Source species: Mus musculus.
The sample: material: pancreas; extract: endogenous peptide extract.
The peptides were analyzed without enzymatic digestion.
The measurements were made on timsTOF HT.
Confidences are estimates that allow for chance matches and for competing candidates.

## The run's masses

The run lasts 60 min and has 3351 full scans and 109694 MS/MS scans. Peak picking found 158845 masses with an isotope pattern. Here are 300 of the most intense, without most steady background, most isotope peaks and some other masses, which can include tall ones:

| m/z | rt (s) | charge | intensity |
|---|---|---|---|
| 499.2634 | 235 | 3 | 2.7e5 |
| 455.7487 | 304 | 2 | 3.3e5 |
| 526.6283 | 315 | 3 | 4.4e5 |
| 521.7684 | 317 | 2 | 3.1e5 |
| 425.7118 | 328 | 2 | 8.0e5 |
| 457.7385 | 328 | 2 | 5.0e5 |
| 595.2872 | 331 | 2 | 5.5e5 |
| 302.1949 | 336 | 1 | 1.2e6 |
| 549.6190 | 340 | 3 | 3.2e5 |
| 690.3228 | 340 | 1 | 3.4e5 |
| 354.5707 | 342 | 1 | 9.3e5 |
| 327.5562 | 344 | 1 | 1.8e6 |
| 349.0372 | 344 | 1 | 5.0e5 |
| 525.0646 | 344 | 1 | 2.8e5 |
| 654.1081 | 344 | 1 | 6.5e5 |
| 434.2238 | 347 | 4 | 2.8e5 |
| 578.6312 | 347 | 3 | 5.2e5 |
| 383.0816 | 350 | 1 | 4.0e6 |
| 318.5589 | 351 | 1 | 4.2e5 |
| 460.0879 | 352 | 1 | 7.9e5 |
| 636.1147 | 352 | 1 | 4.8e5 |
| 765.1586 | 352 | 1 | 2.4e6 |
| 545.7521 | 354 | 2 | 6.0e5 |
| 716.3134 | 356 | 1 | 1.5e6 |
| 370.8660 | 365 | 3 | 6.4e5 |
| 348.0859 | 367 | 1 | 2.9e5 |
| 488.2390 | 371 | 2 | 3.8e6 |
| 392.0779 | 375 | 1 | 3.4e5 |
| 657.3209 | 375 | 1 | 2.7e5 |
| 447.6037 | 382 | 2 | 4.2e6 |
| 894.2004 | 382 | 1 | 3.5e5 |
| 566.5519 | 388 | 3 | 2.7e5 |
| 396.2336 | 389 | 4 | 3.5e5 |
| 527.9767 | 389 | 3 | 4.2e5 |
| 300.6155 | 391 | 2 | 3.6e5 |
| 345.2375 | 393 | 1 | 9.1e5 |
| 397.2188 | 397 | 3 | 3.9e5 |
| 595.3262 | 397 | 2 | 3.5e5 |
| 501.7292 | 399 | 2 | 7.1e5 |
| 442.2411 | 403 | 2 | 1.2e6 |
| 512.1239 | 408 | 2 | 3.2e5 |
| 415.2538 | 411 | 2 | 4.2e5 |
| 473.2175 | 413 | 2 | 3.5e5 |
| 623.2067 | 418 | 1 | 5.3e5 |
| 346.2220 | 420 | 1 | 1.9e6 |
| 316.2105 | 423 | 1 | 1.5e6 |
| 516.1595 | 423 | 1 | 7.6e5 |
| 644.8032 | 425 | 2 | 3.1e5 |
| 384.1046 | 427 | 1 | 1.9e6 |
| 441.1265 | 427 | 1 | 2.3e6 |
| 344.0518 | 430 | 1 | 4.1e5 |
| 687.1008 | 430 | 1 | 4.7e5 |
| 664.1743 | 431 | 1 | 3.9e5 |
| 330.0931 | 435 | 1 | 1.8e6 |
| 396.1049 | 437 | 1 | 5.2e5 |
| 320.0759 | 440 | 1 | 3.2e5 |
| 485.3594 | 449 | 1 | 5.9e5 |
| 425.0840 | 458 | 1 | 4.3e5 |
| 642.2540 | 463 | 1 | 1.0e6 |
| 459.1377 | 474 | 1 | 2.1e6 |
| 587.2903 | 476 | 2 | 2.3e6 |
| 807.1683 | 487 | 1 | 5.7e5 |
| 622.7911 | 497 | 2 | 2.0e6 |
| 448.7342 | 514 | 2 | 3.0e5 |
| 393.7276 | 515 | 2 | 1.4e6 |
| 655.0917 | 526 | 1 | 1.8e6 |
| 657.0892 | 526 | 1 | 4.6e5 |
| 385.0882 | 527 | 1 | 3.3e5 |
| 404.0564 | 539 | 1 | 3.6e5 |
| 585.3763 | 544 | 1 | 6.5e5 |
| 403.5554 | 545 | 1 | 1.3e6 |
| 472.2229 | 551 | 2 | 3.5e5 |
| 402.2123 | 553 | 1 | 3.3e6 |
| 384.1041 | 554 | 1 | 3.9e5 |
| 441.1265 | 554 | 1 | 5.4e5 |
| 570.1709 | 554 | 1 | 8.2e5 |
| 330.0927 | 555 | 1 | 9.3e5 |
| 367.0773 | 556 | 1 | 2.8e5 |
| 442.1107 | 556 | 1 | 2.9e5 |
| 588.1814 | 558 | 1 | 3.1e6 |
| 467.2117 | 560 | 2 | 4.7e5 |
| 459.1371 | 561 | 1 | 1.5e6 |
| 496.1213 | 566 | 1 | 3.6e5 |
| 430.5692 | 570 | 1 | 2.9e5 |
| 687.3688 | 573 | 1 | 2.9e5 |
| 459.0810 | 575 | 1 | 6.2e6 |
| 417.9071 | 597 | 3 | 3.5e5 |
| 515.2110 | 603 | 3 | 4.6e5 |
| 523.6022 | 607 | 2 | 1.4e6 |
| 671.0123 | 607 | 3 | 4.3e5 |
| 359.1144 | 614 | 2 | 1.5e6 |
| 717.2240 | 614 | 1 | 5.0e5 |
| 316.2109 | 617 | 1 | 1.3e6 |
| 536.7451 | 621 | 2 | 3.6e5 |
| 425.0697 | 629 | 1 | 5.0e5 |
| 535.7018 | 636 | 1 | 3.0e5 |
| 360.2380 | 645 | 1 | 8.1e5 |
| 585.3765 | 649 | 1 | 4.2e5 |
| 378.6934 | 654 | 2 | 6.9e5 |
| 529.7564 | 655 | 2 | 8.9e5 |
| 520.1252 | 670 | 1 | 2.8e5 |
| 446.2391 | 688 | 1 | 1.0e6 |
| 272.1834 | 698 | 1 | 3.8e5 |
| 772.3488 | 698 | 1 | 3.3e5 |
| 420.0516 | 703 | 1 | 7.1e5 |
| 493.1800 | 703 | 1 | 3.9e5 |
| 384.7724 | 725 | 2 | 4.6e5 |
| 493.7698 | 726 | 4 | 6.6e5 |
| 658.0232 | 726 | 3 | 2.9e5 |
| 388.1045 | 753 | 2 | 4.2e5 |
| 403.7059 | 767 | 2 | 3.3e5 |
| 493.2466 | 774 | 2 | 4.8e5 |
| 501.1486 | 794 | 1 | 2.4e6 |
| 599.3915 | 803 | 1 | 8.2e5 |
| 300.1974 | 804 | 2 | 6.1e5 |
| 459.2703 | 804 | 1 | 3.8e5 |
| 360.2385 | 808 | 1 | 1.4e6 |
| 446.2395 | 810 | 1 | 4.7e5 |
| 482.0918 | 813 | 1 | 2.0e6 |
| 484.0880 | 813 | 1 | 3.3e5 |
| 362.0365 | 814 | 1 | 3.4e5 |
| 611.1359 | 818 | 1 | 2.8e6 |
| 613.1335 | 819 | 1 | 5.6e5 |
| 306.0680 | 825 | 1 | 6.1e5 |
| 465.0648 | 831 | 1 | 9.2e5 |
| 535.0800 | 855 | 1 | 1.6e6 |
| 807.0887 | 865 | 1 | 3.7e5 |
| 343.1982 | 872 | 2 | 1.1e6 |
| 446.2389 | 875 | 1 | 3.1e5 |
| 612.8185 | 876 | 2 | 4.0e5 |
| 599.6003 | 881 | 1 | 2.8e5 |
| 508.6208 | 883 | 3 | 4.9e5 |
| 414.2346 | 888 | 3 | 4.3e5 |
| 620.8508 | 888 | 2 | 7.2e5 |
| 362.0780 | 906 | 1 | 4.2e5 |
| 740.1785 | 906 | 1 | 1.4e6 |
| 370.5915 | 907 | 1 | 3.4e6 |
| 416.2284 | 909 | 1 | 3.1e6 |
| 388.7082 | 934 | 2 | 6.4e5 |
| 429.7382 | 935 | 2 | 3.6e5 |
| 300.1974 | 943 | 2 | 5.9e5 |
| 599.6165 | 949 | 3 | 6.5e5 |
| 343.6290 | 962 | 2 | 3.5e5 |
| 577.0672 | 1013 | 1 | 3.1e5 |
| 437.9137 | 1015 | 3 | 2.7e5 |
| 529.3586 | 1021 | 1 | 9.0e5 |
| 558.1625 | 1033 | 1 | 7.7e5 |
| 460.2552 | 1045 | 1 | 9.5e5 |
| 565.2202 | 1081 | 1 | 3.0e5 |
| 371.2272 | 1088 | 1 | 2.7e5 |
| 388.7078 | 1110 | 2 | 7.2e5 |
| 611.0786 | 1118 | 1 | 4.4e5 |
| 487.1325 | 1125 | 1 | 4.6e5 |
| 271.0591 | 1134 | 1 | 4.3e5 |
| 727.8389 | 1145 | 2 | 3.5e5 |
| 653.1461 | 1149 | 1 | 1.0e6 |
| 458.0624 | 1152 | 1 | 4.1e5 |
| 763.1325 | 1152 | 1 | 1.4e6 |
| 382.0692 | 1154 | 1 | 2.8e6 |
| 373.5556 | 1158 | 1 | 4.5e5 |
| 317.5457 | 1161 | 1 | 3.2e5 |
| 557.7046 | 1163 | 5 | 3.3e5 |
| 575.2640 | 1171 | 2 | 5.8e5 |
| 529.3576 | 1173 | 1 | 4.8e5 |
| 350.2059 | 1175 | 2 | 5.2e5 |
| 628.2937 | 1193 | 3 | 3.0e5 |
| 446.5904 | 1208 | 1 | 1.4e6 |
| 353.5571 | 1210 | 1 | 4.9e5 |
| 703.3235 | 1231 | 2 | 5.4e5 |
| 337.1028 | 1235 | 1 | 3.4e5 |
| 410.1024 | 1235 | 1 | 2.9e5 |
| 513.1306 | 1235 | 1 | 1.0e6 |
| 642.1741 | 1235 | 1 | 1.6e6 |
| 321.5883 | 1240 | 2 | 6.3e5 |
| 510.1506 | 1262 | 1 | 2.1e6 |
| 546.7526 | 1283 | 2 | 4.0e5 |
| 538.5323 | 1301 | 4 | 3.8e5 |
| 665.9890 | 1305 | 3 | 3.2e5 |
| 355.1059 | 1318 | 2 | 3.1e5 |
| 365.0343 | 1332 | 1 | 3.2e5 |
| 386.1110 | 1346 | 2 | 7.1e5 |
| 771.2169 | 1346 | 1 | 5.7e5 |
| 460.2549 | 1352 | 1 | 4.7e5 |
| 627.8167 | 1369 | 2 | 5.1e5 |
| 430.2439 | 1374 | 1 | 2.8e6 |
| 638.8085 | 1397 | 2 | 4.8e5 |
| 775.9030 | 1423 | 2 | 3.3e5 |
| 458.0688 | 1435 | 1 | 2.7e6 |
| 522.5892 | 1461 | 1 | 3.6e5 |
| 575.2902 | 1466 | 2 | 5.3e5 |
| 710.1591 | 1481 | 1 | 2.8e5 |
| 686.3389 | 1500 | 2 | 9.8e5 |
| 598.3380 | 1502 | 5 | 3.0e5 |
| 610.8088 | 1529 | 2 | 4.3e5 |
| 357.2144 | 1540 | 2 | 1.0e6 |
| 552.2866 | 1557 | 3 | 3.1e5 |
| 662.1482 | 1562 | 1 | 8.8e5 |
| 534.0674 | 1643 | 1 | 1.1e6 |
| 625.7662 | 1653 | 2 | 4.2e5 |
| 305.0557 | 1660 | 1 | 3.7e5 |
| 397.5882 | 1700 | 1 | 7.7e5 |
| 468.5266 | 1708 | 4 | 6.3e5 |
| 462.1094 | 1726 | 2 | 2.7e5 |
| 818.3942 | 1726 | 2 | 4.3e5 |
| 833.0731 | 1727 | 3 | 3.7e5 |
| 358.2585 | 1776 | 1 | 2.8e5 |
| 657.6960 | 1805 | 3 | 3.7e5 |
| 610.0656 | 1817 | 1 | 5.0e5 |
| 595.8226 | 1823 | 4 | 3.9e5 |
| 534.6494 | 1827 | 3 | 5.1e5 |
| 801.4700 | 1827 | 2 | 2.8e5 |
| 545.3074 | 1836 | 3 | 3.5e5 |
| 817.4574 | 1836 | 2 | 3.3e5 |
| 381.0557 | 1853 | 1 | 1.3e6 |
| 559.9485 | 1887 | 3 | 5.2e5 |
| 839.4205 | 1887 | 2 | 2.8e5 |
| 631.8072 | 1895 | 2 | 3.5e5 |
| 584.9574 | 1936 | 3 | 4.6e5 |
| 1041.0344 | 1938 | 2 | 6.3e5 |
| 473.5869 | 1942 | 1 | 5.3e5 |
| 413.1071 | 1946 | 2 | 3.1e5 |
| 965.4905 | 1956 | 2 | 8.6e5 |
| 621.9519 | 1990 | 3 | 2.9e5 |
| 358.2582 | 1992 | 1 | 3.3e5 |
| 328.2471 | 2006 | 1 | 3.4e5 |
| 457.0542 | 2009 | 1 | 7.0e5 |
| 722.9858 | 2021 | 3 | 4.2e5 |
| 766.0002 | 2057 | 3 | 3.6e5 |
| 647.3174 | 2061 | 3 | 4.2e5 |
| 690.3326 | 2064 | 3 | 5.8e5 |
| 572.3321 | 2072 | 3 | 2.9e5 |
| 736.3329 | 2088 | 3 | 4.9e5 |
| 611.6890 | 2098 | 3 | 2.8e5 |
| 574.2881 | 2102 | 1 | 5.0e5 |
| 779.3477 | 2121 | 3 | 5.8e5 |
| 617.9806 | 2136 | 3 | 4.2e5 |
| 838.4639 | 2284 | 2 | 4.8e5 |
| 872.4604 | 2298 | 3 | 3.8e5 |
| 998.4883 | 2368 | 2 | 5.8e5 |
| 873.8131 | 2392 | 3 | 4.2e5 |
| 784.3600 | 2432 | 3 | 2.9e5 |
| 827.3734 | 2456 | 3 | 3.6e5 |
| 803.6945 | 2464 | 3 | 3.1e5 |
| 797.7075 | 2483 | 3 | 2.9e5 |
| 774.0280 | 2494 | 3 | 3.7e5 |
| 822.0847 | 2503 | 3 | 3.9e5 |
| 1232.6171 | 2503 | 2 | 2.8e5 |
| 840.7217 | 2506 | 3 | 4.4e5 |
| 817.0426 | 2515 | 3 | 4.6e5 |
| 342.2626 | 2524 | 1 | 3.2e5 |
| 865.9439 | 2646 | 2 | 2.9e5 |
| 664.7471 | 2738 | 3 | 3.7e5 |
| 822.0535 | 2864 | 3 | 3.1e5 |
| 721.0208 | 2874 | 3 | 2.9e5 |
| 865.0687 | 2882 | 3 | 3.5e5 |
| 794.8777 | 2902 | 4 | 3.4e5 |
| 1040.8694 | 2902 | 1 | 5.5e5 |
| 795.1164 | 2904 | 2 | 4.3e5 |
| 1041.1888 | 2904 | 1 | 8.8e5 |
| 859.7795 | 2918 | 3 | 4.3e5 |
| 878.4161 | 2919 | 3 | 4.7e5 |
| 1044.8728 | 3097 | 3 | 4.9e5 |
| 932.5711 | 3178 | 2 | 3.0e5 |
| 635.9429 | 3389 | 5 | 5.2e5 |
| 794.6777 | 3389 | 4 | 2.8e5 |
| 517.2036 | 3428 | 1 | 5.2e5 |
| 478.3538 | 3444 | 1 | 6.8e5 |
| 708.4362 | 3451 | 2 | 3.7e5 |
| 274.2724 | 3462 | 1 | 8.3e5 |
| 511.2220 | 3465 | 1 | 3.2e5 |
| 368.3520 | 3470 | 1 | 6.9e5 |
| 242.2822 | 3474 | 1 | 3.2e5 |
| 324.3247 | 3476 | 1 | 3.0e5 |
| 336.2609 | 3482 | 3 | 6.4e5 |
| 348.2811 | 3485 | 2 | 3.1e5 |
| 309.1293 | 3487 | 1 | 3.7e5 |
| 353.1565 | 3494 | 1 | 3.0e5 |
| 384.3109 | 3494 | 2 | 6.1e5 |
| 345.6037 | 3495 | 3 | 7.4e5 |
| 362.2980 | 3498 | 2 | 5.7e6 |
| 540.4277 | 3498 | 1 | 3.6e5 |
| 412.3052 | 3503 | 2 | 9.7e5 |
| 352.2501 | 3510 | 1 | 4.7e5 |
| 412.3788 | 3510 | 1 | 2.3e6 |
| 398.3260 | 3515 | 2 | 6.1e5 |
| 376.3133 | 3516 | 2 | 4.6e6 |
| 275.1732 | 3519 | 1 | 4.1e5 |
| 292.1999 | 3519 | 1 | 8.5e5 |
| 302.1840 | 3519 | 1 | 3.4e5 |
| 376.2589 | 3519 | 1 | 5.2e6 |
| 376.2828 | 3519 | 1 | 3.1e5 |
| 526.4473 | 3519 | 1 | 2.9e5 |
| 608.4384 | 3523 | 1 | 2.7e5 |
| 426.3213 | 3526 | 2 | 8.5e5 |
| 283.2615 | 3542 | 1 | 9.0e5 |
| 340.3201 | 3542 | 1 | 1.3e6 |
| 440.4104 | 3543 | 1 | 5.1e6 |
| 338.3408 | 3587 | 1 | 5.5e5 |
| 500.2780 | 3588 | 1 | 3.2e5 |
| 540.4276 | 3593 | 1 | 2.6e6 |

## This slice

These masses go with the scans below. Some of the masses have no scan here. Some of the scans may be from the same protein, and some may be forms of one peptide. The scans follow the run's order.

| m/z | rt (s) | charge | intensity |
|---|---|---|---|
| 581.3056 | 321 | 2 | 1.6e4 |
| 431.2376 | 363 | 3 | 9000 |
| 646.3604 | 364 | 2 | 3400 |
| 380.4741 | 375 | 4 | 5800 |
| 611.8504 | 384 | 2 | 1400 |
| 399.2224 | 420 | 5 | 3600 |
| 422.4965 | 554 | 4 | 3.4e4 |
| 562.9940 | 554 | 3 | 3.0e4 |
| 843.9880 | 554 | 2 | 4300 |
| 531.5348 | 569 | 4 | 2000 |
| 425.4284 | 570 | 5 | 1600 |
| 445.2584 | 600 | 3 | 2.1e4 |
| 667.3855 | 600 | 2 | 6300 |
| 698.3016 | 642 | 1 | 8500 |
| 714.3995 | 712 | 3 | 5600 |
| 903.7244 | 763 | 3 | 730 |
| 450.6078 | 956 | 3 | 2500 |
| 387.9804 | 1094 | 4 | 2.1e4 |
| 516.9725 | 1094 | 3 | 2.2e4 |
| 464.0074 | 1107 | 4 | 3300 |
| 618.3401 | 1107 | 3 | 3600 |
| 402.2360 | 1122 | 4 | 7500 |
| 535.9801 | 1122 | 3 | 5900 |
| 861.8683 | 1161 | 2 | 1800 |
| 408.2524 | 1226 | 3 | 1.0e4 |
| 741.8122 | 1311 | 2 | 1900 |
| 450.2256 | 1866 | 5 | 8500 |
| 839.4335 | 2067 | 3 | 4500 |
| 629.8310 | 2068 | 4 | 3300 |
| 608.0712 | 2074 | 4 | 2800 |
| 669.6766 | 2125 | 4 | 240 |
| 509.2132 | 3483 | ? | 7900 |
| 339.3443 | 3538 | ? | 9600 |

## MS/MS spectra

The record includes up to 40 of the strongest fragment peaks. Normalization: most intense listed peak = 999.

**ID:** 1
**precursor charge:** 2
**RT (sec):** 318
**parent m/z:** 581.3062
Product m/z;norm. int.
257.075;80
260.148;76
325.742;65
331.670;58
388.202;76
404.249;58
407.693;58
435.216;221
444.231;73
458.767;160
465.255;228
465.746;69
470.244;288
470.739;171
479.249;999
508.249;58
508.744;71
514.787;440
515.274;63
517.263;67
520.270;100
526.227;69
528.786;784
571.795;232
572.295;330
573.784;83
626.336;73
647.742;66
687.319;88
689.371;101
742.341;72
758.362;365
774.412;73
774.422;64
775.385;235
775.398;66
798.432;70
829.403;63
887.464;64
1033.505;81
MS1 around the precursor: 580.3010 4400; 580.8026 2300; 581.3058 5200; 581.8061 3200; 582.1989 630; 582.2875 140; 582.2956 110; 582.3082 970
Sequence: KMQANNAKAVS - 99%
Source protein: Large ribosomal subunit protein eL29 (Rpl29, P47915)
Matched peaks: 479.249 is b9++; 528.786 is b10++; 758.362 is b7; 572.295 is precursor-H2O++; 470.244 is b9-H2O++; 435.216 is b8-NH3++; 470.739 is b9-NH3++; 520.270 is b10-NH3++; 687.319 is b6; 1033.505 is y10; 260.148 is b2; 388.202 is b3; 774.412 is y8; 508.744 is y10-NH3++; 517.263 is y10++; 508.249 is y10-H2O++; 404.249 is y4

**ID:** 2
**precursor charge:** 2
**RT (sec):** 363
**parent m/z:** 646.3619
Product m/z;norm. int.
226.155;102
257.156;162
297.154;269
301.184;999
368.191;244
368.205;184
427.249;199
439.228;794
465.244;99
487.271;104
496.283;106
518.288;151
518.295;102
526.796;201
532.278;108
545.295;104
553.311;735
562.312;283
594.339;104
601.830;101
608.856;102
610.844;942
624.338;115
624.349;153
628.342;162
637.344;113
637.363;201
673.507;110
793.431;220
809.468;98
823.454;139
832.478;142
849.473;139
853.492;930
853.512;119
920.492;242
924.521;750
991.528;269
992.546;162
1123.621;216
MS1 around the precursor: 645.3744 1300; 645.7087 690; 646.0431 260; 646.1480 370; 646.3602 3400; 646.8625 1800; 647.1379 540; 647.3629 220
Sequence: APAQAPKGAQAPKG - 99%
Source protein: Large ribosomal subunit protein eL29 (Rpl29, P47915)
Matched peaks: 301.184 is y3; 610.844 is y13++; 853.492 is y9; 439.228 is b5; 924.521 is y10; 553.311 is internal PKGAQA; 562.312 is y12++; 297.154 is internal PAQ; 991.528 is b11; 368.191 is b4; 920.492 is b10; 1123.621 is y12; 526.796 is y11++; 637.363 is precursor-H2O++; 427.249 is y9++; 628.342 is y7; 518.288 is y11-NH3++; 487.271 is b11-H2O++; 226.155 is internal PK; 465.244 is internal PAQAP

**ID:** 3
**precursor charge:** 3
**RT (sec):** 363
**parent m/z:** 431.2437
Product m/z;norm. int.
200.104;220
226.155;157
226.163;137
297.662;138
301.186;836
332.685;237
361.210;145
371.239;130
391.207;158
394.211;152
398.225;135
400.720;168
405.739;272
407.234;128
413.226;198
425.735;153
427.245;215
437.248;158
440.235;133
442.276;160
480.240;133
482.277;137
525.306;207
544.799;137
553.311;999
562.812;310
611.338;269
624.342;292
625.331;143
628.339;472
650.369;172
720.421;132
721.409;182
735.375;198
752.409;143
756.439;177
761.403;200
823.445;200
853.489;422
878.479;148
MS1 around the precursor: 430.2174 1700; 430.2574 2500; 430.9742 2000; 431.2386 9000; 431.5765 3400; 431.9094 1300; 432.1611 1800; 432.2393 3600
Same neutral mass as scan 2, in a different charge state and at about the same time. Recurring here: that scan's y3, y7, y9 and y9++.
Sequence: APAQAPKGAQAPKG - 90%
Source protein: Large ribosomal subunit protein eL29 (Rpl29, P47915)
Matched peaks: 553.311 is internal PKGAQA; 301.186 is y3; 628.339 is y7; 853.489 is y9; 427.245 is y9++; 721.409 is b8; 756.439 is y8; 361.210 is b8++; 544.799 is b12++

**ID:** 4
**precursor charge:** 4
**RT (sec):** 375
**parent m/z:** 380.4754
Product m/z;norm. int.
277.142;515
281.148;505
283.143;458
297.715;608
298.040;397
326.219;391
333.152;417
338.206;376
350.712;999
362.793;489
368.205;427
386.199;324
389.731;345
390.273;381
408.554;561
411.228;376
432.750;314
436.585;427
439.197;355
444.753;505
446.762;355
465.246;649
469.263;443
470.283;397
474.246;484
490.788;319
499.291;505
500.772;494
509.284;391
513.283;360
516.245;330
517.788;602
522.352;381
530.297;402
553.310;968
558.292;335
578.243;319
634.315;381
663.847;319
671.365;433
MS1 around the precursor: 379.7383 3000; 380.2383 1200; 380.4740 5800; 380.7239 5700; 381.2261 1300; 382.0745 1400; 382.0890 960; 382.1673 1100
Sequence: PKGAQAPKGAQAPVKA - 55% or anything else - 45%
Matched peaks: 553.310 is b6; 465.246 is b5-NH3; 517.788 is b11++; 444.753 is b10-H2O++; 509.284 is b11-NH3++; 389.731 is b8++

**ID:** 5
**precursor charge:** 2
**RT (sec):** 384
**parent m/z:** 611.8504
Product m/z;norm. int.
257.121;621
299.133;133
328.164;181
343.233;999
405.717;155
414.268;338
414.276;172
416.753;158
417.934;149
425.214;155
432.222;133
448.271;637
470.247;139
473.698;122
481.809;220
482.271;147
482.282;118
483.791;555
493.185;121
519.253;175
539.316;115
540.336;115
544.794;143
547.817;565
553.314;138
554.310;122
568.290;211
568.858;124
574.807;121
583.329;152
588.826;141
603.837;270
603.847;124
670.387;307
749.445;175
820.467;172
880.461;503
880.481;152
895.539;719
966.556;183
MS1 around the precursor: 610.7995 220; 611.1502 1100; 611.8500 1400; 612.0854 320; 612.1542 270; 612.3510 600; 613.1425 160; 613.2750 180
Sequence: GAQAPKGAQAPVK - 99%
Source protein: Large ribosomal subunit protein eL29 (Rpl29, P47915)
Matched peaks: 343.233 is y3; 895.539 is y9; 448.271 is y9++; 257.121 is b3; 547.817 is y11++; 483.791 is y10++; 880.461 is b10; 414.268 is y4; 670.387 is y7; 966.556 is y10; 328.164 is b4; 425.214 is b5; 583.329 is y12++; 482.271 is internal PKGAQ; 553.314 is b6; 432.222 is b10-NH3++; 539.316 is y11-NH3++

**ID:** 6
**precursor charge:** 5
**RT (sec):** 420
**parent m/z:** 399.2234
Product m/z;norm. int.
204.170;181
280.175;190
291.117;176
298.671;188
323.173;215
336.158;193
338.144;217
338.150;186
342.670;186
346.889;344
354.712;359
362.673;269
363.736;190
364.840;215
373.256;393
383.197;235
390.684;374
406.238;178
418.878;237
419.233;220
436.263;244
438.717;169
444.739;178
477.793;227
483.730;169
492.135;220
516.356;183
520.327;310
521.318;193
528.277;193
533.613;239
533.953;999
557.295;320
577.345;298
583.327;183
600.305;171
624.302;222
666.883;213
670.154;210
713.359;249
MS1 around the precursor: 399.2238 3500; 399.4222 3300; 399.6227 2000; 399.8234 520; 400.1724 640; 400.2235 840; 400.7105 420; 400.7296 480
Sequence: KPPAHEESRAPSKGFVVR - 90%
Source protein: Vigilin (Hdlbp, Q8VDJ3)
Matched peaks: 373.256 is y3; 557.295 is y15+++; 520.327 is y4; 577.345 is y5; 436.263 is y8-H2O++; 533.613 is y14+++; 338.144 is internal AHE; 666.883 is y12++; 438.717 is b8++

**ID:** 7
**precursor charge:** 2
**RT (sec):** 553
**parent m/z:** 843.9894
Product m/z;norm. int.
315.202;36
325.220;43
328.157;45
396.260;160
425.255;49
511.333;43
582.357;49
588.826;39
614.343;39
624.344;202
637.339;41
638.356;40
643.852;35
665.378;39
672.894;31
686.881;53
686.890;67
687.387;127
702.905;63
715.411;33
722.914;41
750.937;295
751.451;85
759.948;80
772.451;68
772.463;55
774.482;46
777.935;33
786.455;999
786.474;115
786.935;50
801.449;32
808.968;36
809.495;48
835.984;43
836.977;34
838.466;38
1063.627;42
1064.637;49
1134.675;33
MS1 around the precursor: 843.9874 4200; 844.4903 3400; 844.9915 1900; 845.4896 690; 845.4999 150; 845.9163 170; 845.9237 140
Sequence: APKGAQAPKGAQAPVKAP - 99%
Source protein: Large ribosomal subunit protein eL29 (Rpl29, P47915)
Matched peaks: 786.455 is b17++; 750.937 is b16++; 624.344 is b7; 396.260 is y4-H2O; 687.387 is y15-NH3++; 759.948 is y16++; 686.890 is b15++; 425.255 is b5; 582.357 is y6; 1064.637 is y11 M+1; 511.333 is y5; 1063.627 is y11; 588.826 is b13++; 838.466 is y9; 315.202 is y3; 1134.675 is y12; 777.935 is b17-NH3++

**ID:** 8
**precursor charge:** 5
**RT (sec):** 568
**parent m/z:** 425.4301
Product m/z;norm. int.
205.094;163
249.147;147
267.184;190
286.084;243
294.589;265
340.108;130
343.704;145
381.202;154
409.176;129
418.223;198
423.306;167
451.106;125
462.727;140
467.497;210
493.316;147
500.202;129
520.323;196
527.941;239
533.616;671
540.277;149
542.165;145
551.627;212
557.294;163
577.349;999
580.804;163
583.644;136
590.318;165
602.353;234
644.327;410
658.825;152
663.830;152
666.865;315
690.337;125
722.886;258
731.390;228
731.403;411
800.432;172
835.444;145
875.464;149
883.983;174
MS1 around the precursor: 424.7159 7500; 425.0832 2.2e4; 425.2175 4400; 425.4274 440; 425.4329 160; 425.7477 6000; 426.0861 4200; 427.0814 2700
Relative to scan 6, this peptide measures about 131.03 Da heavier. Recurring here: that scan's y4, y5, y14+++ and y15+++.
Sequence: MKPPAHEESRAPSKGFVVR - 90%
Source protein: Vigilin (Hdlbp, Q8VDJ3)
Matched peaks: 577.349 is y5; 533.616 is y14+++; 644.327 is b6-H2O; 666.865 is y12++; 722.886 is y13-NH3++; 602.353 is y11++; 731.390 is y13++; 520.323 is y4; 883.983 is y16++; 557.294 is y15+++; 875.464 is y16-NH3++; 835.444 is y15++

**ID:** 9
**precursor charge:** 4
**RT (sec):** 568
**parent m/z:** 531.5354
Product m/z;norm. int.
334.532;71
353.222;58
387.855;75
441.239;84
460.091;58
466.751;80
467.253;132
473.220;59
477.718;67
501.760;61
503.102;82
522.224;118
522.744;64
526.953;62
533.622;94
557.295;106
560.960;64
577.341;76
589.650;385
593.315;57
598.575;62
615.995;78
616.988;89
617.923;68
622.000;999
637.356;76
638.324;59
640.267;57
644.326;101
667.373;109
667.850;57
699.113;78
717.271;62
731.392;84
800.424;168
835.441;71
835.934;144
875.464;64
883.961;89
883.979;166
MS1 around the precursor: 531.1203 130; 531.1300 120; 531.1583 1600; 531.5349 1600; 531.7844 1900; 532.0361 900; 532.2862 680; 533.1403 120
Same neutral mass as scan 8, in a different charge state and at about the same time. The peaks in common include scan 8's y5, y13++, y14+++, y15++ and y15+++.
Sequence: MKPPAHEESRAPSKGFVVR - 90%
Source protein: Vigilin (Hdlbp, Q8VDJ3)
Matched peaks: 622.000 is y17+++; 589.650 is y16+++; 557.295 is y15+++; 644.326 is b6-H2O; 533.622 is y14+++; 883.961 is y16++; 731.392 is y13++; 466.751 is y17++++; 577.341 is y5; 835.441 is y15++; 875.464 is y16-NH3++; 353.222 is y6++

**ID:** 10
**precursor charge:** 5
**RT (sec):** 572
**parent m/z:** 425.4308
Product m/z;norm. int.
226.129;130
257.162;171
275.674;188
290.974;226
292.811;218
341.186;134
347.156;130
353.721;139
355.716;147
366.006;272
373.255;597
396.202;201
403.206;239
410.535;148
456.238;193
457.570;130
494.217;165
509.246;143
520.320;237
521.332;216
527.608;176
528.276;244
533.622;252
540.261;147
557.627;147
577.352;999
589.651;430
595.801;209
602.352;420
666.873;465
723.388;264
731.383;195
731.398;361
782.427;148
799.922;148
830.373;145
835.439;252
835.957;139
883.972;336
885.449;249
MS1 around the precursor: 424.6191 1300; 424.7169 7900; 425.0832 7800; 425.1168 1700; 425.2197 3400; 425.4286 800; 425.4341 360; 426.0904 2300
The same precursor as scan 8 and at about the same time. The peaks in common include scan 8's y4, y5, y11++, y12++, y13++, y14+++, y15++ and y16++.
Sequence: MKPPAHEESRAPSKGFVVR - 99%
Source protein: Vigilin (Hdlbp, Q8VDJ3)
Matched peaks: 577.352 is y5; 373.255 is y3; 666.873 is y12++; 589.651 is y16+++; 602.352 is y11++; 731.398 is y13++; 883.972 is y16++; 533.622 is y14+++; 835.439 is y15++; 520.320 is y4; 396.202 is b7++; 257.162 is y2-NH3; 799.922 is y14++

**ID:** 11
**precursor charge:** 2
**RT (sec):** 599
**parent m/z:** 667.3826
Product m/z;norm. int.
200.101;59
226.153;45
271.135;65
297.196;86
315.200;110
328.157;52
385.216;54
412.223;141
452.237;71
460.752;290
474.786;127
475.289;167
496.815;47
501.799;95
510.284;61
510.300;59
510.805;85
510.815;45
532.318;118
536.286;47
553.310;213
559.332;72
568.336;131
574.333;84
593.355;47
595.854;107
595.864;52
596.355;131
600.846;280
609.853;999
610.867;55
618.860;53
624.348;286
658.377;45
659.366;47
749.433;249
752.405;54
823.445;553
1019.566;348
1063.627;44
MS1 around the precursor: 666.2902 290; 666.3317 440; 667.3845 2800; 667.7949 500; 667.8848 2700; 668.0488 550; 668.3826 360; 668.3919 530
Compared with scan 7, this peptide measures about 353.21 Da lighter. Recurring here: scan 7's y3 and y11. Moved by the same mass, divided by the ion's charge: scan 7's b7 to 271.135 (b3 here), b13++ to 412.223 (b9++ here), b15++ to 510.284 (b11++ here), b16++ to 574.333 (b12++ here), b17++ to 609.853 (b13++ here).
Sequence: AQAPKGAQAPVKAP - 99%
Source protein: Large ribosomal subunit protein eL29 (Rpl29, P47915)
Matched peaks: 609.853 is b13++; 823.445 is b9; 1019.566 is b11; 460.752 is b10++; 624.348 is b7; 600.846 is b13-H2O++; 553.310 is b6; 412.223 is b9++; 596.355 is a7; 532.318 is y11++; 315.200 is y3; 574.333 is b12++; 559.332 is y12-NH3++; 452.237 is b10-NH3++; 271.135 is b3; 510.284 is b11++; 200.101 is b2; 752.405 is b8; 536.286 is b6-NH3; 226.153 is internal PK; 658.377 is precursor-H2O++; 1063.627 is y11

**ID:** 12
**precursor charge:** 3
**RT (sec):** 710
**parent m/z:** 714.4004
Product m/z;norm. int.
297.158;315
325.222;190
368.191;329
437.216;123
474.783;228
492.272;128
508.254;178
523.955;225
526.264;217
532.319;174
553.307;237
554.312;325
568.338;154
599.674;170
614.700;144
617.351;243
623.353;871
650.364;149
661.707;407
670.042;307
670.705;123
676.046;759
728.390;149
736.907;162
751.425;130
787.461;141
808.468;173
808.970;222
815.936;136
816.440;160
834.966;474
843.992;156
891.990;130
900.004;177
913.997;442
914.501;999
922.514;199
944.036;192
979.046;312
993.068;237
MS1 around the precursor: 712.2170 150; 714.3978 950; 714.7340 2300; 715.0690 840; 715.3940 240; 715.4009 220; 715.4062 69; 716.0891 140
Compared with scan 11, this peptide measures about 807.43 Da heavier. Recurring here: that scan's y11++. Shifted by that mass, divided by the ion's charge: that scan's b9++ to 815.936 (b18++ here), b11++ to 913.997 (b20++ here).
Sequence: SAPAQAPKGAQAPKGAQAPVKAP - 60% or anything else - 40%
Source protein: Large ribosomal subunit protein eL29 (Rpl29, P47915), if the peptide is right
Matched peaks: 623.353 is y13-NH3++; 913.997 is b20++; 661.707 is y21+++; 368.191 is internal APAQ; 297.158 is internal PAQ; 553.307 is internal PKGAQA; 808.970 is y17++ M+1; 526.264 is b6; 325.222 is internal PVK; 508.254 is b6-H2O; 532.319 is y11++; 808.468 is y17++; 816.440 is b18++ M+1; 843.992 is y18++; 815.936 is b18++; 751.425 is y16-NH3++; 437.216 is b5-H2O

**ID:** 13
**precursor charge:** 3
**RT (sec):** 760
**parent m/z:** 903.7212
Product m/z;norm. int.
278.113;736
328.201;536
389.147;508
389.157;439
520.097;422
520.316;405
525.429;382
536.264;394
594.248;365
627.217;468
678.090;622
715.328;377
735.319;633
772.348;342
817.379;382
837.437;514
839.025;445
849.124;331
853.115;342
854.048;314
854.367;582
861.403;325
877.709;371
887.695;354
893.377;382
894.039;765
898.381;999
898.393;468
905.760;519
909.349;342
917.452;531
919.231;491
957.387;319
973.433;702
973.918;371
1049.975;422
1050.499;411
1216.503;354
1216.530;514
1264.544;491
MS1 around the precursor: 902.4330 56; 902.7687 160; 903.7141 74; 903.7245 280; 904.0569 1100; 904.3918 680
Sequence: RLRTQDDGEDENNTWNGNSTQQM - 90%
Source protein: UBX domain-containing protein 4 (Ubxn4, Q8VCH8)
Matched peaks: 278.113 is y2; 328.201 is b5++; 1216.530 is b21++; 389.147 is y3-NH3; 536.264 is b9++; 715.328 is b12++; 594.248 is y5; 772.348 is b13++

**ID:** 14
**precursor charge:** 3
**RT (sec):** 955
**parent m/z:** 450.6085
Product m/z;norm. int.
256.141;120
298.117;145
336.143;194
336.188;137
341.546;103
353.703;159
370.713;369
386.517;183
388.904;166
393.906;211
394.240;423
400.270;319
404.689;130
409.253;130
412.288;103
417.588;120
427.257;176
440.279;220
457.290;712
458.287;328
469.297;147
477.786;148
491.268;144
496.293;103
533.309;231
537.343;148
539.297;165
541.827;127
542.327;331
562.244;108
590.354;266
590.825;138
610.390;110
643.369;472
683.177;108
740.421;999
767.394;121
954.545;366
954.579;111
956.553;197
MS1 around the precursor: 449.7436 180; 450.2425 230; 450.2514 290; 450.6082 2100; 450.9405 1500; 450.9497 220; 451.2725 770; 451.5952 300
Sequence: VAPKTLPWGPKR - 99%
Source protein: Vigilin (Hdlbp, Q8VDJ3)
Matched peaks: 740.421 is y6; 457.290 is y4; 643.369 is y5; 370.713 is y6++; 954.545 is y8; 400.270 is y3; 590.354 is y10++; 533.309 is y9-NH3++; 393.906 is y10+++; 427.257 is y7++; 477.786 is y8++; 537.343 is internal PKTLP; 541.827 is y9++; 417.588 is y11+++; 610.390 is b6

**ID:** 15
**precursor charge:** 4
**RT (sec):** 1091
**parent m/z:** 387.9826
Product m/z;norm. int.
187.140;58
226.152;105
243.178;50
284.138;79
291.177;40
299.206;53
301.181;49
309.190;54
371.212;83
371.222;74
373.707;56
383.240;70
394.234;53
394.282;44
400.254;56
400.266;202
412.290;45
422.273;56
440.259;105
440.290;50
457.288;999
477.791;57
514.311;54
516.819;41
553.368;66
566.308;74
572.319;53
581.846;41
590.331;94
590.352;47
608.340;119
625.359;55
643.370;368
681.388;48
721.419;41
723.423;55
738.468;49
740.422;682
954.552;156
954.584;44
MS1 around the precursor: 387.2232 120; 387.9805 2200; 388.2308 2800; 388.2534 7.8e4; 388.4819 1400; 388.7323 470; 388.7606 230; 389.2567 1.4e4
Compared with scan 14, the neutral mass is about 199.10 Da heavier. The peaks in common include that scan's y3, y4, y5, y6, y8 and y10++.
Sequence: AQVAPKTLPWGPKR - 90%
Source protein: Vigilin (Hdlbp, Q8VDJ3)
Matched peaks: 457.288 is y4; 740.422 is y6; 643.370 is y5; 400.266 is y3; 954.552 is y8; 440.259 is y4-NH3; 284.138 is internal PW; 566.308 is internal PWGPK; 383.240 is y3-NH3; 723.423 is internal PKTLPW; 590.352 is y10++; 581.846 is y10-NH3++

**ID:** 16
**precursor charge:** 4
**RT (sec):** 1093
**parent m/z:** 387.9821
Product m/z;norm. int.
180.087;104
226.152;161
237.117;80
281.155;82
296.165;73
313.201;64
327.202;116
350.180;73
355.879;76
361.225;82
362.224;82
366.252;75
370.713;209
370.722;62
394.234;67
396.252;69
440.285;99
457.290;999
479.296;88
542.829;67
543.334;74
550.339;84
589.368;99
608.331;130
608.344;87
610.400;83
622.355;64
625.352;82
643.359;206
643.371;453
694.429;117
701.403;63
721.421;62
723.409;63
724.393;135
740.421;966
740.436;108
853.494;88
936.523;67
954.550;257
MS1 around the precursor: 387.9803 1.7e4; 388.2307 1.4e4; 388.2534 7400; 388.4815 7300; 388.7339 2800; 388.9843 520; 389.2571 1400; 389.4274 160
Same precursor as scan 15 and at about the same time. The peaks in common include that scan's y4, y5, y6 and y8.
Sequence: AQVAPKTLPWGPKR - 90%
Source protein: Vigilin (Hdlbp, Q8VDJ3)
Matched peaks: 457.290 is y4; 740.421 is y6; 643.371 is y5; 954.550 is y8; 370.713 is y6++; 327.202 is internal PKT; 440.285 is internal PKTL; 853.494 is y7; 936.523 is y8-H2O

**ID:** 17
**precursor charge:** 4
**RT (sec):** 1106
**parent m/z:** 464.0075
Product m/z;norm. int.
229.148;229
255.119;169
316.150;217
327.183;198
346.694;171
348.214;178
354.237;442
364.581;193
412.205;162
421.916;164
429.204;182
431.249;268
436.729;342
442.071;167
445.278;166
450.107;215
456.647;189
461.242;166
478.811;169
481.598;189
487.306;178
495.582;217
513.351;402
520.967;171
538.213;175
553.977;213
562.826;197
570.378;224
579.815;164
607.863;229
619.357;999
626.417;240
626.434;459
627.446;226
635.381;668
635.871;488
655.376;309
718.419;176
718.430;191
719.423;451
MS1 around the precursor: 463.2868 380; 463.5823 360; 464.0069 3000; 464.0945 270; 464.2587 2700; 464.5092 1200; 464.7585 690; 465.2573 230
Sequence: SAQEPAGAWSNKIRPIK - 90%
Source protein: Vigilin (Hdlbp, Q8VDJ3)
Matched peaks: 635.381 is y11++; 626.434 is y5; 719.423 is y13++; 513.351 is y4; 562.826 is y9-NH3++

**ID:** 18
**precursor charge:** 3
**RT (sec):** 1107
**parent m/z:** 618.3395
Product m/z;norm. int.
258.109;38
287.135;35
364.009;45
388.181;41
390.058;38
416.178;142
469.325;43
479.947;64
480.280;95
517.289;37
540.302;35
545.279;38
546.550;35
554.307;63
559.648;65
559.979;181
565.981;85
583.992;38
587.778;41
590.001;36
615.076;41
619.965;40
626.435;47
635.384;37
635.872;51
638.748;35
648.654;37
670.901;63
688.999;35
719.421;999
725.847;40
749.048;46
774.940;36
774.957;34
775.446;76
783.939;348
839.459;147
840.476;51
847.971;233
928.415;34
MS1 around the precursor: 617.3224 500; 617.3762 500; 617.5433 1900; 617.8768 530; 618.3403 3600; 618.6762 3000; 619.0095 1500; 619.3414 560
Same neutral mass as scan 17, in a different charge state and at about the same time. The peaks in common include that scan's y5, y11++ and y13++.
Sequence: SAQEPAGAWSNKIRPIK - 90%
Source protein: Vigilin (Hdlbp, Q8VDJ3)
Matched peaks: 719.421 is y13++; 783.939 is y14++; 847.971 is y15++; 839.459 is y15-NH3++; 416.178 is b4; 670.901 is y12++; 626.435 is y5; 388.181 is a4; 258.109 is internal QE; 635.384 is y11++; 774.940 is y14-H2O++; 287.135 is b3

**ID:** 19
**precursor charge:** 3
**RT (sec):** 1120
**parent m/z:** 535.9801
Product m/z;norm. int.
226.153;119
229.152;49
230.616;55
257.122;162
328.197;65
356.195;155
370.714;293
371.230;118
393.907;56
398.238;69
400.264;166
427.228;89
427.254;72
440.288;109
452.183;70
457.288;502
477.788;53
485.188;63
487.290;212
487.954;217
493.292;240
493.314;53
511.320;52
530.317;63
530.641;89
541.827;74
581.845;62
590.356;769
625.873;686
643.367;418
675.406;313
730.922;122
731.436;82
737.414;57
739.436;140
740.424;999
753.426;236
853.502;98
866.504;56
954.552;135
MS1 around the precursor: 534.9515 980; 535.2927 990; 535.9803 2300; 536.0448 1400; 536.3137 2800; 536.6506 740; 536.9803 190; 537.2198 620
Against scan 15, this peptide measures about 57.02 Da heavier. Shared peaks include that scan's y3, y4, y5, y6, y8 and y10++.
Sequence: GAQVAPKTLPWGPKR - 99%
Source protein: Vigilin (Hdlbp, Q8VDJ3)
Matched peaks: 740.424 is y6; 590.356 is y10++; 625.873 is y11++; 457.288 is y4; 643.367 is y5; 675.406 is y12++; 370.714 is y6++; 493.292 is y13+++; 753.426 is b8; 400.264 is y3; 257.122 is b3; 356.195 is b4; 739.436 is y13++; 954.552 is y8; 730.922 is y13-NH3++; 226.153 is internal PK; 440.288 is internal PKTL; 853.502 is y7; 427.228 is b5; 541.827 is y9++; 427.254 is y7++; 398.238 is internal APKT; 328.197 is a4; 581.845 is y10-NH3++; 866.504 is b9

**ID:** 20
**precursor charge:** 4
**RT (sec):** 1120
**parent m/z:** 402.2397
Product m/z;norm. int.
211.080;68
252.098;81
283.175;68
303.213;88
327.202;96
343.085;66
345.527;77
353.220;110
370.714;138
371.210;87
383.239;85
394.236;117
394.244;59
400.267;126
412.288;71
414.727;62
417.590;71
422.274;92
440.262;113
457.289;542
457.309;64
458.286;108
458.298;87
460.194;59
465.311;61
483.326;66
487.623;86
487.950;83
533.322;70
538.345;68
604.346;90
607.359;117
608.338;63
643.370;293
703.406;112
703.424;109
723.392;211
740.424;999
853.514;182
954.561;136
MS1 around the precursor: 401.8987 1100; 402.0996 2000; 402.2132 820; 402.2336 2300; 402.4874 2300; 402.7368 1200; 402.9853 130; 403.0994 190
The same neutral mass as scan 19, at another charge and at about the same time. The peaks in common include that scan's y3, y4, y5, y6, y6++, y7 and y8.
Sequence: GAQVAPKTLPWGPKR - 90%
Source protein: Vigilin (Hdlbp, Q8VDJ3)
Matched peaks: 740.424 is y6; 457.289 is y4; 643.370 is y5; 723.392 is y6-NH3; 853.514 is y7; 370.714 is y6++; 954.561 is y8; 400.267 is y3; 440.262 is y4-NH3; 327.202 is internal PKT; 303.213 is y2; 383.239 is y3-NH3; 417.590 is y11+++; 533.322 is y9-NH3++

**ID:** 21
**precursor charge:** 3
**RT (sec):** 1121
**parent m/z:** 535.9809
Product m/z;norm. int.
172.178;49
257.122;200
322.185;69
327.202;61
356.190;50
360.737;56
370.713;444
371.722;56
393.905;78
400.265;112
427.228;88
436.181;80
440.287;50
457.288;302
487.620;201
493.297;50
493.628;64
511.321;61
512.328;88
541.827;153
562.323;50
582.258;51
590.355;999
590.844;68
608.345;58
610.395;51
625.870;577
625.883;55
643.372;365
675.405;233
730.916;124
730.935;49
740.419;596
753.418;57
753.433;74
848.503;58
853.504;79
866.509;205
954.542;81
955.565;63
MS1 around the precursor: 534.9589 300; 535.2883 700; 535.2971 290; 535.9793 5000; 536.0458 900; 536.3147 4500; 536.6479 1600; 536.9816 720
The same precursor as scan 19 and at about the same time. Recurring here: that scan's y6, y6++, y7, y8, y9++, y10++, y11++ and y12++.
Sequence: GAQVAPKTLPWGPKR - 99%
Source protein: Vigilin (Hdlbp, Q8VDJ3)
Matched peaks: 590.355 is y10++; 740.419 is y6; 625.870 is y11++; 370.713 is y6++; 643.372 is y5; 457.288 is y4; 675.405 is y12++; 866.509 is b9; 257.122 is b3; 541.827 is y9++; 730.916 is y13-NH3++; 400.265 is y3; 427.228 is b5; 954.542 is y8; 853.504 is y7; 322.185 is y5++; 327.202 is internal PKT; 848.503 is b9-H2O; 753.418 is b8; 356.190 is b4; 440.287 is internal PKTL

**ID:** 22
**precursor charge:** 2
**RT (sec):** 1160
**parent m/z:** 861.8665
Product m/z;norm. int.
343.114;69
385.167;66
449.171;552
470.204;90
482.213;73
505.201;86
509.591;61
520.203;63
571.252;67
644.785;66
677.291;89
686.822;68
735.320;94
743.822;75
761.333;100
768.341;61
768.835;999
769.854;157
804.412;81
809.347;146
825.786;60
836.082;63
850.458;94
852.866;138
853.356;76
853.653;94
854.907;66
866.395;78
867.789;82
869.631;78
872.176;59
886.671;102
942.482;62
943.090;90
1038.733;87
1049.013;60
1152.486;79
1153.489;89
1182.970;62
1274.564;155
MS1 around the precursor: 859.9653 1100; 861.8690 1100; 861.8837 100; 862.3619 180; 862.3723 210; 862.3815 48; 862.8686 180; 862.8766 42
Sequence: DAPWTSNSSEKAPDMS - 90%
Source protein: Vigilin (Hdlbp, Q8VDJ3)
Matched peaks: 768.835 is y14++; 449.171 is y4; 1274.564 is b12; 809.347 is b15++; 852.866 is precursor-H2O++; 735.320 is b14-NH3++; 470.204 is b4; 1153.489 is y11 M+1; 1152.486 is y11; 853.356 is precursor-NH3++; 743.822 is b14++; 571.252 is b5; 520.203 is y5

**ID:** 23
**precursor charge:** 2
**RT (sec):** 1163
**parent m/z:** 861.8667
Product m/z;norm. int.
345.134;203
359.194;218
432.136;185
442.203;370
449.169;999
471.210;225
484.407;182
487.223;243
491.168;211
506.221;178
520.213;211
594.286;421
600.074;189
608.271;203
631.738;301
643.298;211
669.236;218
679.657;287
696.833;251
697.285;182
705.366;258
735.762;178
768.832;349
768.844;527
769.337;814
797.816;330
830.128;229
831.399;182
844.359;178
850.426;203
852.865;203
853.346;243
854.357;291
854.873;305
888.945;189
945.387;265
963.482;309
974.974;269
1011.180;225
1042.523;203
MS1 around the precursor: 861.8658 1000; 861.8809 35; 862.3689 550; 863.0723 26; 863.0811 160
Same precursor as scan 22 and at about the same time. Recurring here: scan 22's y4, y5 and y14++.
Sequence: DAPWTSNSSEKAPDMS - 60% or anything else - 40%
Source protein: Vigilin (Hdlbp, Q8VDJ3), if the peptide is right
Matched peaks: 449.169 is y4; 768.832 is y14++; 853.346 is precursor-NH3++; 520.213 is y5; 852.865 is precursor-H2O++

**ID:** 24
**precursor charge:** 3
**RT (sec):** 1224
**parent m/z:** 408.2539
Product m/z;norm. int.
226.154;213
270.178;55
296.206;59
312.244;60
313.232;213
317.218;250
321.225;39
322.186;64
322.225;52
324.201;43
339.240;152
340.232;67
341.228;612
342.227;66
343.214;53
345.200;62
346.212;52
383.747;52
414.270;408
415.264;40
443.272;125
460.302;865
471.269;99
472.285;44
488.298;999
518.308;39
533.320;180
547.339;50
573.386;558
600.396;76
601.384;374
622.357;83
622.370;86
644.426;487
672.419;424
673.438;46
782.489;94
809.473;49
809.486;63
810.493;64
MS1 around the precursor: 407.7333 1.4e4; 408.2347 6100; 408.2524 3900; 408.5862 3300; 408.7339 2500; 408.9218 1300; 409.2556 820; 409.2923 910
Sequence: RLAFIAHPKLG - 99%
Source protein: Large ribosomal subunit protein eL29 (Rpl29, P47915)
Matched peaks: 488.298 is b4; 460.302 is a4; 341.228 is b3; 573.386 is a5; 644.426 is a6; 672.419 is b6; 414.270 is y4; 601.384 is b5; 317.218 is y3; 226.154 is internal PK; 313.232 is a3; 339.240 is internal PKL; 471.269 is b4-NH3; 622.370 is y6; 322.186 is internal IAH; 809.473 is b7; 324.201 is b3-NH3

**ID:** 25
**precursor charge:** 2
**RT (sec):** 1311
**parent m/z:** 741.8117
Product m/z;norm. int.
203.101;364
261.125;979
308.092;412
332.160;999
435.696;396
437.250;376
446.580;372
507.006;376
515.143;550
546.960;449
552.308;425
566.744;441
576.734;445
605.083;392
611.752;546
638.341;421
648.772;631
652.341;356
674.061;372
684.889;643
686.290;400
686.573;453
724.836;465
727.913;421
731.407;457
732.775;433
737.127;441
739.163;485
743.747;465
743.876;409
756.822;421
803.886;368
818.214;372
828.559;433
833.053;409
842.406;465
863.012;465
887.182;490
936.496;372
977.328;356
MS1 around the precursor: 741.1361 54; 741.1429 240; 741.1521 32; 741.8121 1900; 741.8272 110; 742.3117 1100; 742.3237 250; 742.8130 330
Sequence: (+42.01)-AFASEDNVYHSSN - 60% or anything else - 40%
Source protein: Equilibrative nucleoside transporter 3 (Slc29a3, Q99P65), if the peptide is right
Matched peaks: 332.160 is b3; 261.125 is b2; 611.752 is y11++

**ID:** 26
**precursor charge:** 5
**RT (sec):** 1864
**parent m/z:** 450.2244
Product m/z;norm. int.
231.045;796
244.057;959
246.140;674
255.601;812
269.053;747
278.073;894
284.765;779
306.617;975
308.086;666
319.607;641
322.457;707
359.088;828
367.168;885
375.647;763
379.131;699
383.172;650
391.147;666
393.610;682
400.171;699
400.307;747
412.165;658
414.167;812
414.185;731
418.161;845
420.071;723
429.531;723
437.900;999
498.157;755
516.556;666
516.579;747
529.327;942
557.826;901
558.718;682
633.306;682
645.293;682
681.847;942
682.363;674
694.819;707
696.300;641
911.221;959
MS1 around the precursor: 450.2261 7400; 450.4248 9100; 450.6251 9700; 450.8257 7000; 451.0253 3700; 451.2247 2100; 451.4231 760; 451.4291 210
Sequence: no confident match

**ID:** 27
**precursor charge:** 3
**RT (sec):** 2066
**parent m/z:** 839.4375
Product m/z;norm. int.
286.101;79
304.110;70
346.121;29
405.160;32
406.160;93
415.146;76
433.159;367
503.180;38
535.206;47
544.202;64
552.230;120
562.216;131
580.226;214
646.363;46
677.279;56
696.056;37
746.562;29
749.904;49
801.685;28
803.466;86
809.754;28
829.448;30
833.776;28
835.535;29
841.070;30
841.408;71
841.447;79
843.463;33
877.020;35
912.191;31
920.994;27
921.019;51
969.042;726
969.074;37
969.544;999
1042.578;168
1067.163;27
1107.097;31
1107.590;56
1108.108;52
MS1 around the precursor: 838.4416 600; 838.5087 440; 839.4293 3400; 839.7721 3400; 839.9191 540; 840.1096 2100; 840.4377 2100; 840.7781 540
Sequence: SSEEFPSFGAQVAPKTLPWGPKR - 60% or anything else - 40%
Source protein: Vigilin (Hdlbp, Q8VDJ3), if the peptide is right
Matched peaks: 969.544 is y18++ M+1; 969.042 is y18++; 433.159 is b4; 580.226 is b5; 1042.578 is y19++; 562.216 is b5-H2O; 552.230 is a5; 406.160 is internal EEF; 803.466 is y15++; 286.101 is b3-H2O; 415.146 is b4-H2O; 677.279 is b6; 1107.590 is y20++ M+1; 405.160 is a4; 1107.097 is y20++

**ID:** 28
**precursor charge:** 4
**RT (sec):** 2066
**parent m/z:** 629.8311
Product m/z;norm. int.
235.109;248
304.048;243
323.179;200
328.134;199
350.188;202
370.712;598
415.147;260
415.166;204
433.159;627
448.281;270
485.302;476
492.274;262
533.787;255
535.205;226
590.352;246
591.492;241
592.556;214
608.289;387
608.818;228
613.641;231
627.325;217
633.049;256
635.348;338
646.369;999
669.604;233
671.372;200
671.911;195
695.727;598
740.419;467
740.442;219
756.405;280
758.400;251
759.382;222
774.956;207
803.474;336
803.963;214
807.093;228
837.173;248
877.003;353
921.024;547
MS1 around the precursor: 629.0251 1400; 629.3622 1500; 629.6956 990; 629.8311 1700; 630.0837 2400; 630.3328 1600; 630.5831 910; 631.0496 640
Relative to scan 21, the neutral mass is about 910.37 Da heavier. The peaks in common include scan 21's y6, y6++ and y10++.
Sequence: SSEEFPSFGAQVAPKTLPWGPKR - 90%
Source protein: Vigilin (Hdlbp, Q8VDJ3)
Matched peaks: 646.369 is y18+++; 433.159 is b4; 370.712 is y6++; 740.419 is y6; 877.003 is y16++; 803.474 is y15++; 415.147 is b4-H2O; 590.352 is y10++; 774.956 is y14++

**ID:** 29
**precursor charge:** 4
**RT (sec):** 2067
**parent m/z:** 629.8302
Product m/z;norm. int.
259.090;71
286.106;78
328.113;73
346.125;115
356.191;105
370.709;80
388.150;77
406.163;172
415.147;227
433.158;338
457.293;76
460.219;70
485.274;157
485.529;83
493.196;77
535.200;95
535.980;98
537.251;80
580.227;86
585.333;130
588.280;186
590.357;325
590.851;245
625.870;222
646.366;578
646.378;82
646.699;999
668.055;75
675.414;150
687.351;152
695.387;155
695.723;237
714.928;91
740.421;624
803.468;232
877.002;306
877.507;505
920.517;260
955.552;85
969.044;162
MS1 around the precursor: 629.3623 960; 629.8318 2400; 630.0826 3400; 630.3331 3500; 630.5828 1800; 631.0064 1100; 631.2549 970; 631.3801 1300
Same precursor as scan 28 and at about the same time. The peaks in common include scan 28's b4, y6, y10++, y15++, y16++ and y18+++.
Sequence: SSEEFPSFGAQVAPKTLPWGPKR - 90%
Source protein: Vigilin (Hdlbp, Q8VDJ3)
Matched peaks: 646.699 is y18+++ M+1; 740.421 is y6; 646.366 is y18+++; 877.507 is y16++ M+1; 433.158 is b4; 590.357 is y10++; 877.002 is y16++; 920.517 is y17++; 695.723 is y19+++ M+1; 803.468 is y15++; 415.147 is b4-H2O; 625.870 is y11++; 588.280 is internal PSFGAQ; 406.163 is internal EEF; 969.044 is y18++; 695.387 is y19+++; 675.414 is y12++; 346.125 is internal SEE; 535.980 is y15+++; 580.227 is b5; 286.106 is b3-H2O; 493.196 is internal SEEF; 388.150 is internal EEF-H2O; 457.293 is y4; 328.113 is internal SEE-H2O; 460.219 is internal PSFGA

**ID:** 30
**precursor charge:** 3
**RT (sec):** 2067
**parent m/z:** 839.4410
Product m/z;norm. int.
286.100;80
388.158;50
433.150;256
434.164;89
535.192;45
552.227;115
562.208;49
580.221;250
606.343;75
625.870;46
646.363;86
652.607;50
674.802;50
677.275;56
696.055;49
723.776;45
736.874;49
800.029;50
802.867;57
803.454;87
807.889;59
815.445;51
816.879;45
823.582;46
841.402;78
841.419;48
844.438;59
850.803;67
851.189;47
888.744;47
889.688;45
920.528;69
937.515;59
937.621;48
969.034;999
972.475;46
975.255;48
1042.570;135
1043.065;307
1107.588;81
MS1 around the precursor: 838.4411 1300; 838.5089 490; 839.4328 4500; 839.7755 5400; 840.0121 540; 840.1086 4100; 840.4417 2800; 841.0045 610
Same neutral mass as scan 29, in a different charge state and at about the same time. Recurring here: that scan's b4, b5, y11++, y15++ and y18++.
Sequence: SSEEFPSFGAQVAPKTLPWGPKR - 60% or anything else - 40%
Source protein: Vigilin (Hdlbp, Q8VDJ3), if the peptide is right
Matched peaks: 969.034 is y18++; 1043.065 is y19++ M+1; 433.150 is b4; 580.221 is b5; 1042.570 is y19++; 552.227 is a5; 803.454 is y15++; 286.100 is b3-H2O; 937.515 is y8-NH3; 677.275 is b6; 562.208 is b5-H2O; 625.870 is y11++

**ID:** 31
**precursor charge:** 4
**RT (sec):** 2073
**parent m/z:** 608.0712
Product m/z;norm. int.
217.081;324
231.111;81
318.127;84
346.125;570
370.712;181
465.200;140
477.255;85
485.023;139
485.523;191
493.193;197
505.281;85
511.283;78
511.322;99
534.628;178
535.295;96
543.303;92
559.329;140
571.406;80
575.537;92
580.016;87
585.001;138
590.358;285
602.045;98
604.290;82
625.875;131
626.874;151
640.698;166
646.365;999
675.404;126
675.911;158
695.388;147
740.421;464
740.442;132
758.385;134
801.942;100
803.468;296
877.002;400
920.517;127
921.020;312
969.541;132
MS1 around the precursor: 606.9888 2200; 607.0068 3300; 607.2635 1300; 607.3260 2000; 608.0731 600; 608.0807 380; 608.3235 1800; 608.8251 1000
Against scan 29, this peptide measures about 87.04 Da lighter. Shared peaks include scan 29's y10++, y11++, y12++, y15++, y16++, y17++, y18+++ and y19+++. Shifted by that mass: that scan's b4 to 346.125 (b3 here), b5 to 493.193 (b4 here).
Sequence: SEEFPSFGAQVAPKTLPWGPKR - 90%
Source protein: Vigilin (Hdlbp, Q8VDJ3)
Matched peaks: 646.365 is y18+++; 346.125 is b3; 740.421 is y6; 877.002 is y16++; 217.081 is b2; 803.468 is y15++; 590.358 is y10++; 493.193 is b4; 370.712 is y6++; 675.911 is y12++ M+1; 695.388 is y19+++; 465.200 is a4; 585.001 is y16+++; 625.875 is y11++; 920.517 is y17++; 675.404 is y12++; 318.127 is a3

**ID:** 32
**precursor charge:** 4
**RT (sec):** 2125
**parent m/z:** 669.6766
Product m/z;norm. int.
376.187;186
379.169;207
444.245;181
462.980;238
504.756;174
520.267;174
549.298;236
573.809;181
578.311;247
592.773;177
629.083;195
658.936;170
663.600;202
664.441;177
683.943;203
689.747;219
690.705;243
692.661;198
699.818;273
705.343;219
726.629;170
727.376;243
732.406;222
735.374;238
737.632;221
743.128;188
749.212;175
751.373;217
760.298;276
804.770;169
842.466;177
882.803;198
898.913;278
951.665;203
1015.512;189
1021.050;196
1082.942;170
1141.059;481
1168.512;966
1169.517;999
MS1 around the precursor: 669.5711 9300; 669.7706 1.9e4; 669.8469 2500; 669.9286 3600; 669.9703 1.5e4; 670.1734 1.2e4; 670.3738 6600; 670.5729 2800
Sequence: unknown

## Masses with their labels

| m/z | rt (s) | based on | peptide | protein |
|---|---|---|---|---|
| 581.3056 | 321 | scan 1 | KMQANNAKAVS | Rpl29 |
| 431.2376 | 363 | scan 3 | APAQAPKGAQAPKG | Rpl29 |
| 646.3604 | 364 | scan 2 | APAQAPKGAQAPKG | Rpl29 |
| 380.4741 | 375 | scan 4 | PKGAQAPKGAQAPVKA (uncertain) | - |
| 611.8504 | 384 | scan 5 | GAQAPKGAQAPVK | Rpl29 |
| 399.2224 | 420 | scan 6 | KPPAHEESRAPSKGFVVR | Hdlbp |
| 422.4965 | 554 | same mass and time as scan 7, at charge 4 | APKGAQAPKGAQAPVKAP | Rpl29 |
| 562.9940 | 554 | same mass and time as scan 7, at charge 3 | APKGAQAPKGAQAPVKAP | Rpl29 |
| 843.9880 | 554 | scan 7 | APKGAQAPKGAQAPVKAP | Rpl29 |
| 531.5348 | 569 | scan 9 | MKPPAHEESRAPSKGFVVR | Hdlbp |
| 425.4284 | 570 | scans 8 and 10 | MKPPAHEESRAPSKGFVVR | Hdlbp |
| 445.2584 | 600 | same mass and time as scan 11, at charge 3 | AQAPKGAQAPVKAP | Rpl29 |
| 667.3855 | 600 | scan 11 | AQAPKGAQAPVKAP | Rpl29 |
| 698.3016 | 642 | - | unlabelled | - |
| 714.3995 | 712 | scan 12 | SAPAQAPKGAQAPKGAQAPVKAP (uncertain) | Rpl29, if the peptide is right |
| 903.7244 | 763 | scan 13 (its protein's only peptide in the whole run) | RLRTQDDGEDENNTWNGNSTQQM | Ubxn4 (rests on one peptide) |
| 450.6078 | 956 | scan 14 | VAPKTLPWGPKR | Hdlbp |
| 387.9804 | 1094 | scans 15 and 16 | AQVAPKTLPWGPKR | Hdlbp |
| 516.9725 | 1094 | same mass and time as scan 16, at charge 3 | AQVAPKTLPWGPKR | Hdlbp |
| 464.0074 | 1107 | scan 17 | SAQEPAGAWSNKIRPIK | Hdlbp |
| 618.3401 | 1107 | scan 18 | SAQEPAGAWSNKIRPIK | Hdlbp |
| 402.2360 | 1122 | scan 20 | GAQVAPKTLPWGPKR | Hdlbp |
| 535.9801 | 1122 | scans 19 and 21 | GAQVAPKTLPWGPKR | Hdlbp |
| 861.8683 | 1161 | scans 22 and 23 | DAPWTSNSSEKAPDMS | Hdlbp |
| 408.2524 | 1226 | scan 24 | RLAFIAHPKLG | Rpl29 |
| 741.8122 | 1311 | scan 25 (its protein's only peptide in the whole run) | (+42.01)-AFASEDNVYHSSN (uncertain) | Slc29a3, if the peptide is right (rests on one peptide) |
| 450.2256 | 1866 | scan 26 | unlabelled | - |
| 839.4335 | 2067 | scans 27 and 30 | SSEEFPSFGAQVAPKTLPWGPKR (uncertain) | Hdlbp, if the peptide is right |
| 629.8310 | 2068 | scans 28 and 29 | SSEEFPSFGAQVAPKTLPWGPKR | Hdlbp |
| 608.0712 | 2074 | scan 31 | SEEFPSFGAQVAPKTLPWGPKR | Hdlbp |
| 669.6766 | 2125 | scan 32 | unlabelled | - |
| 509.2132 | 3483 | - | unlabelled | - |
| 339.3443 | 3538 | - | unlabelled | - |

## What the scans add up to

- Scans 1, 2, 3, 5, 7, 11 and 24: 6 peptides of Large ribosomal subunit protein eL29 (Rpl29, P47915). These scans cover residues 56-66, 93-103 and 139-160 of its 160 residues. Scan 12 may belong here too.
- Scans 6, 8, 9, 10, 14, 15, 16, 17, 18, 19, 20, 21, 22, 28, 29 and 31: 9 peptides of Vigilin (Hdlbp, Q8VDJ3). These scans cover residues 56-72 and 1211-1268 of its 1268 residues. Scans 23, 27 and 30 may belong here too.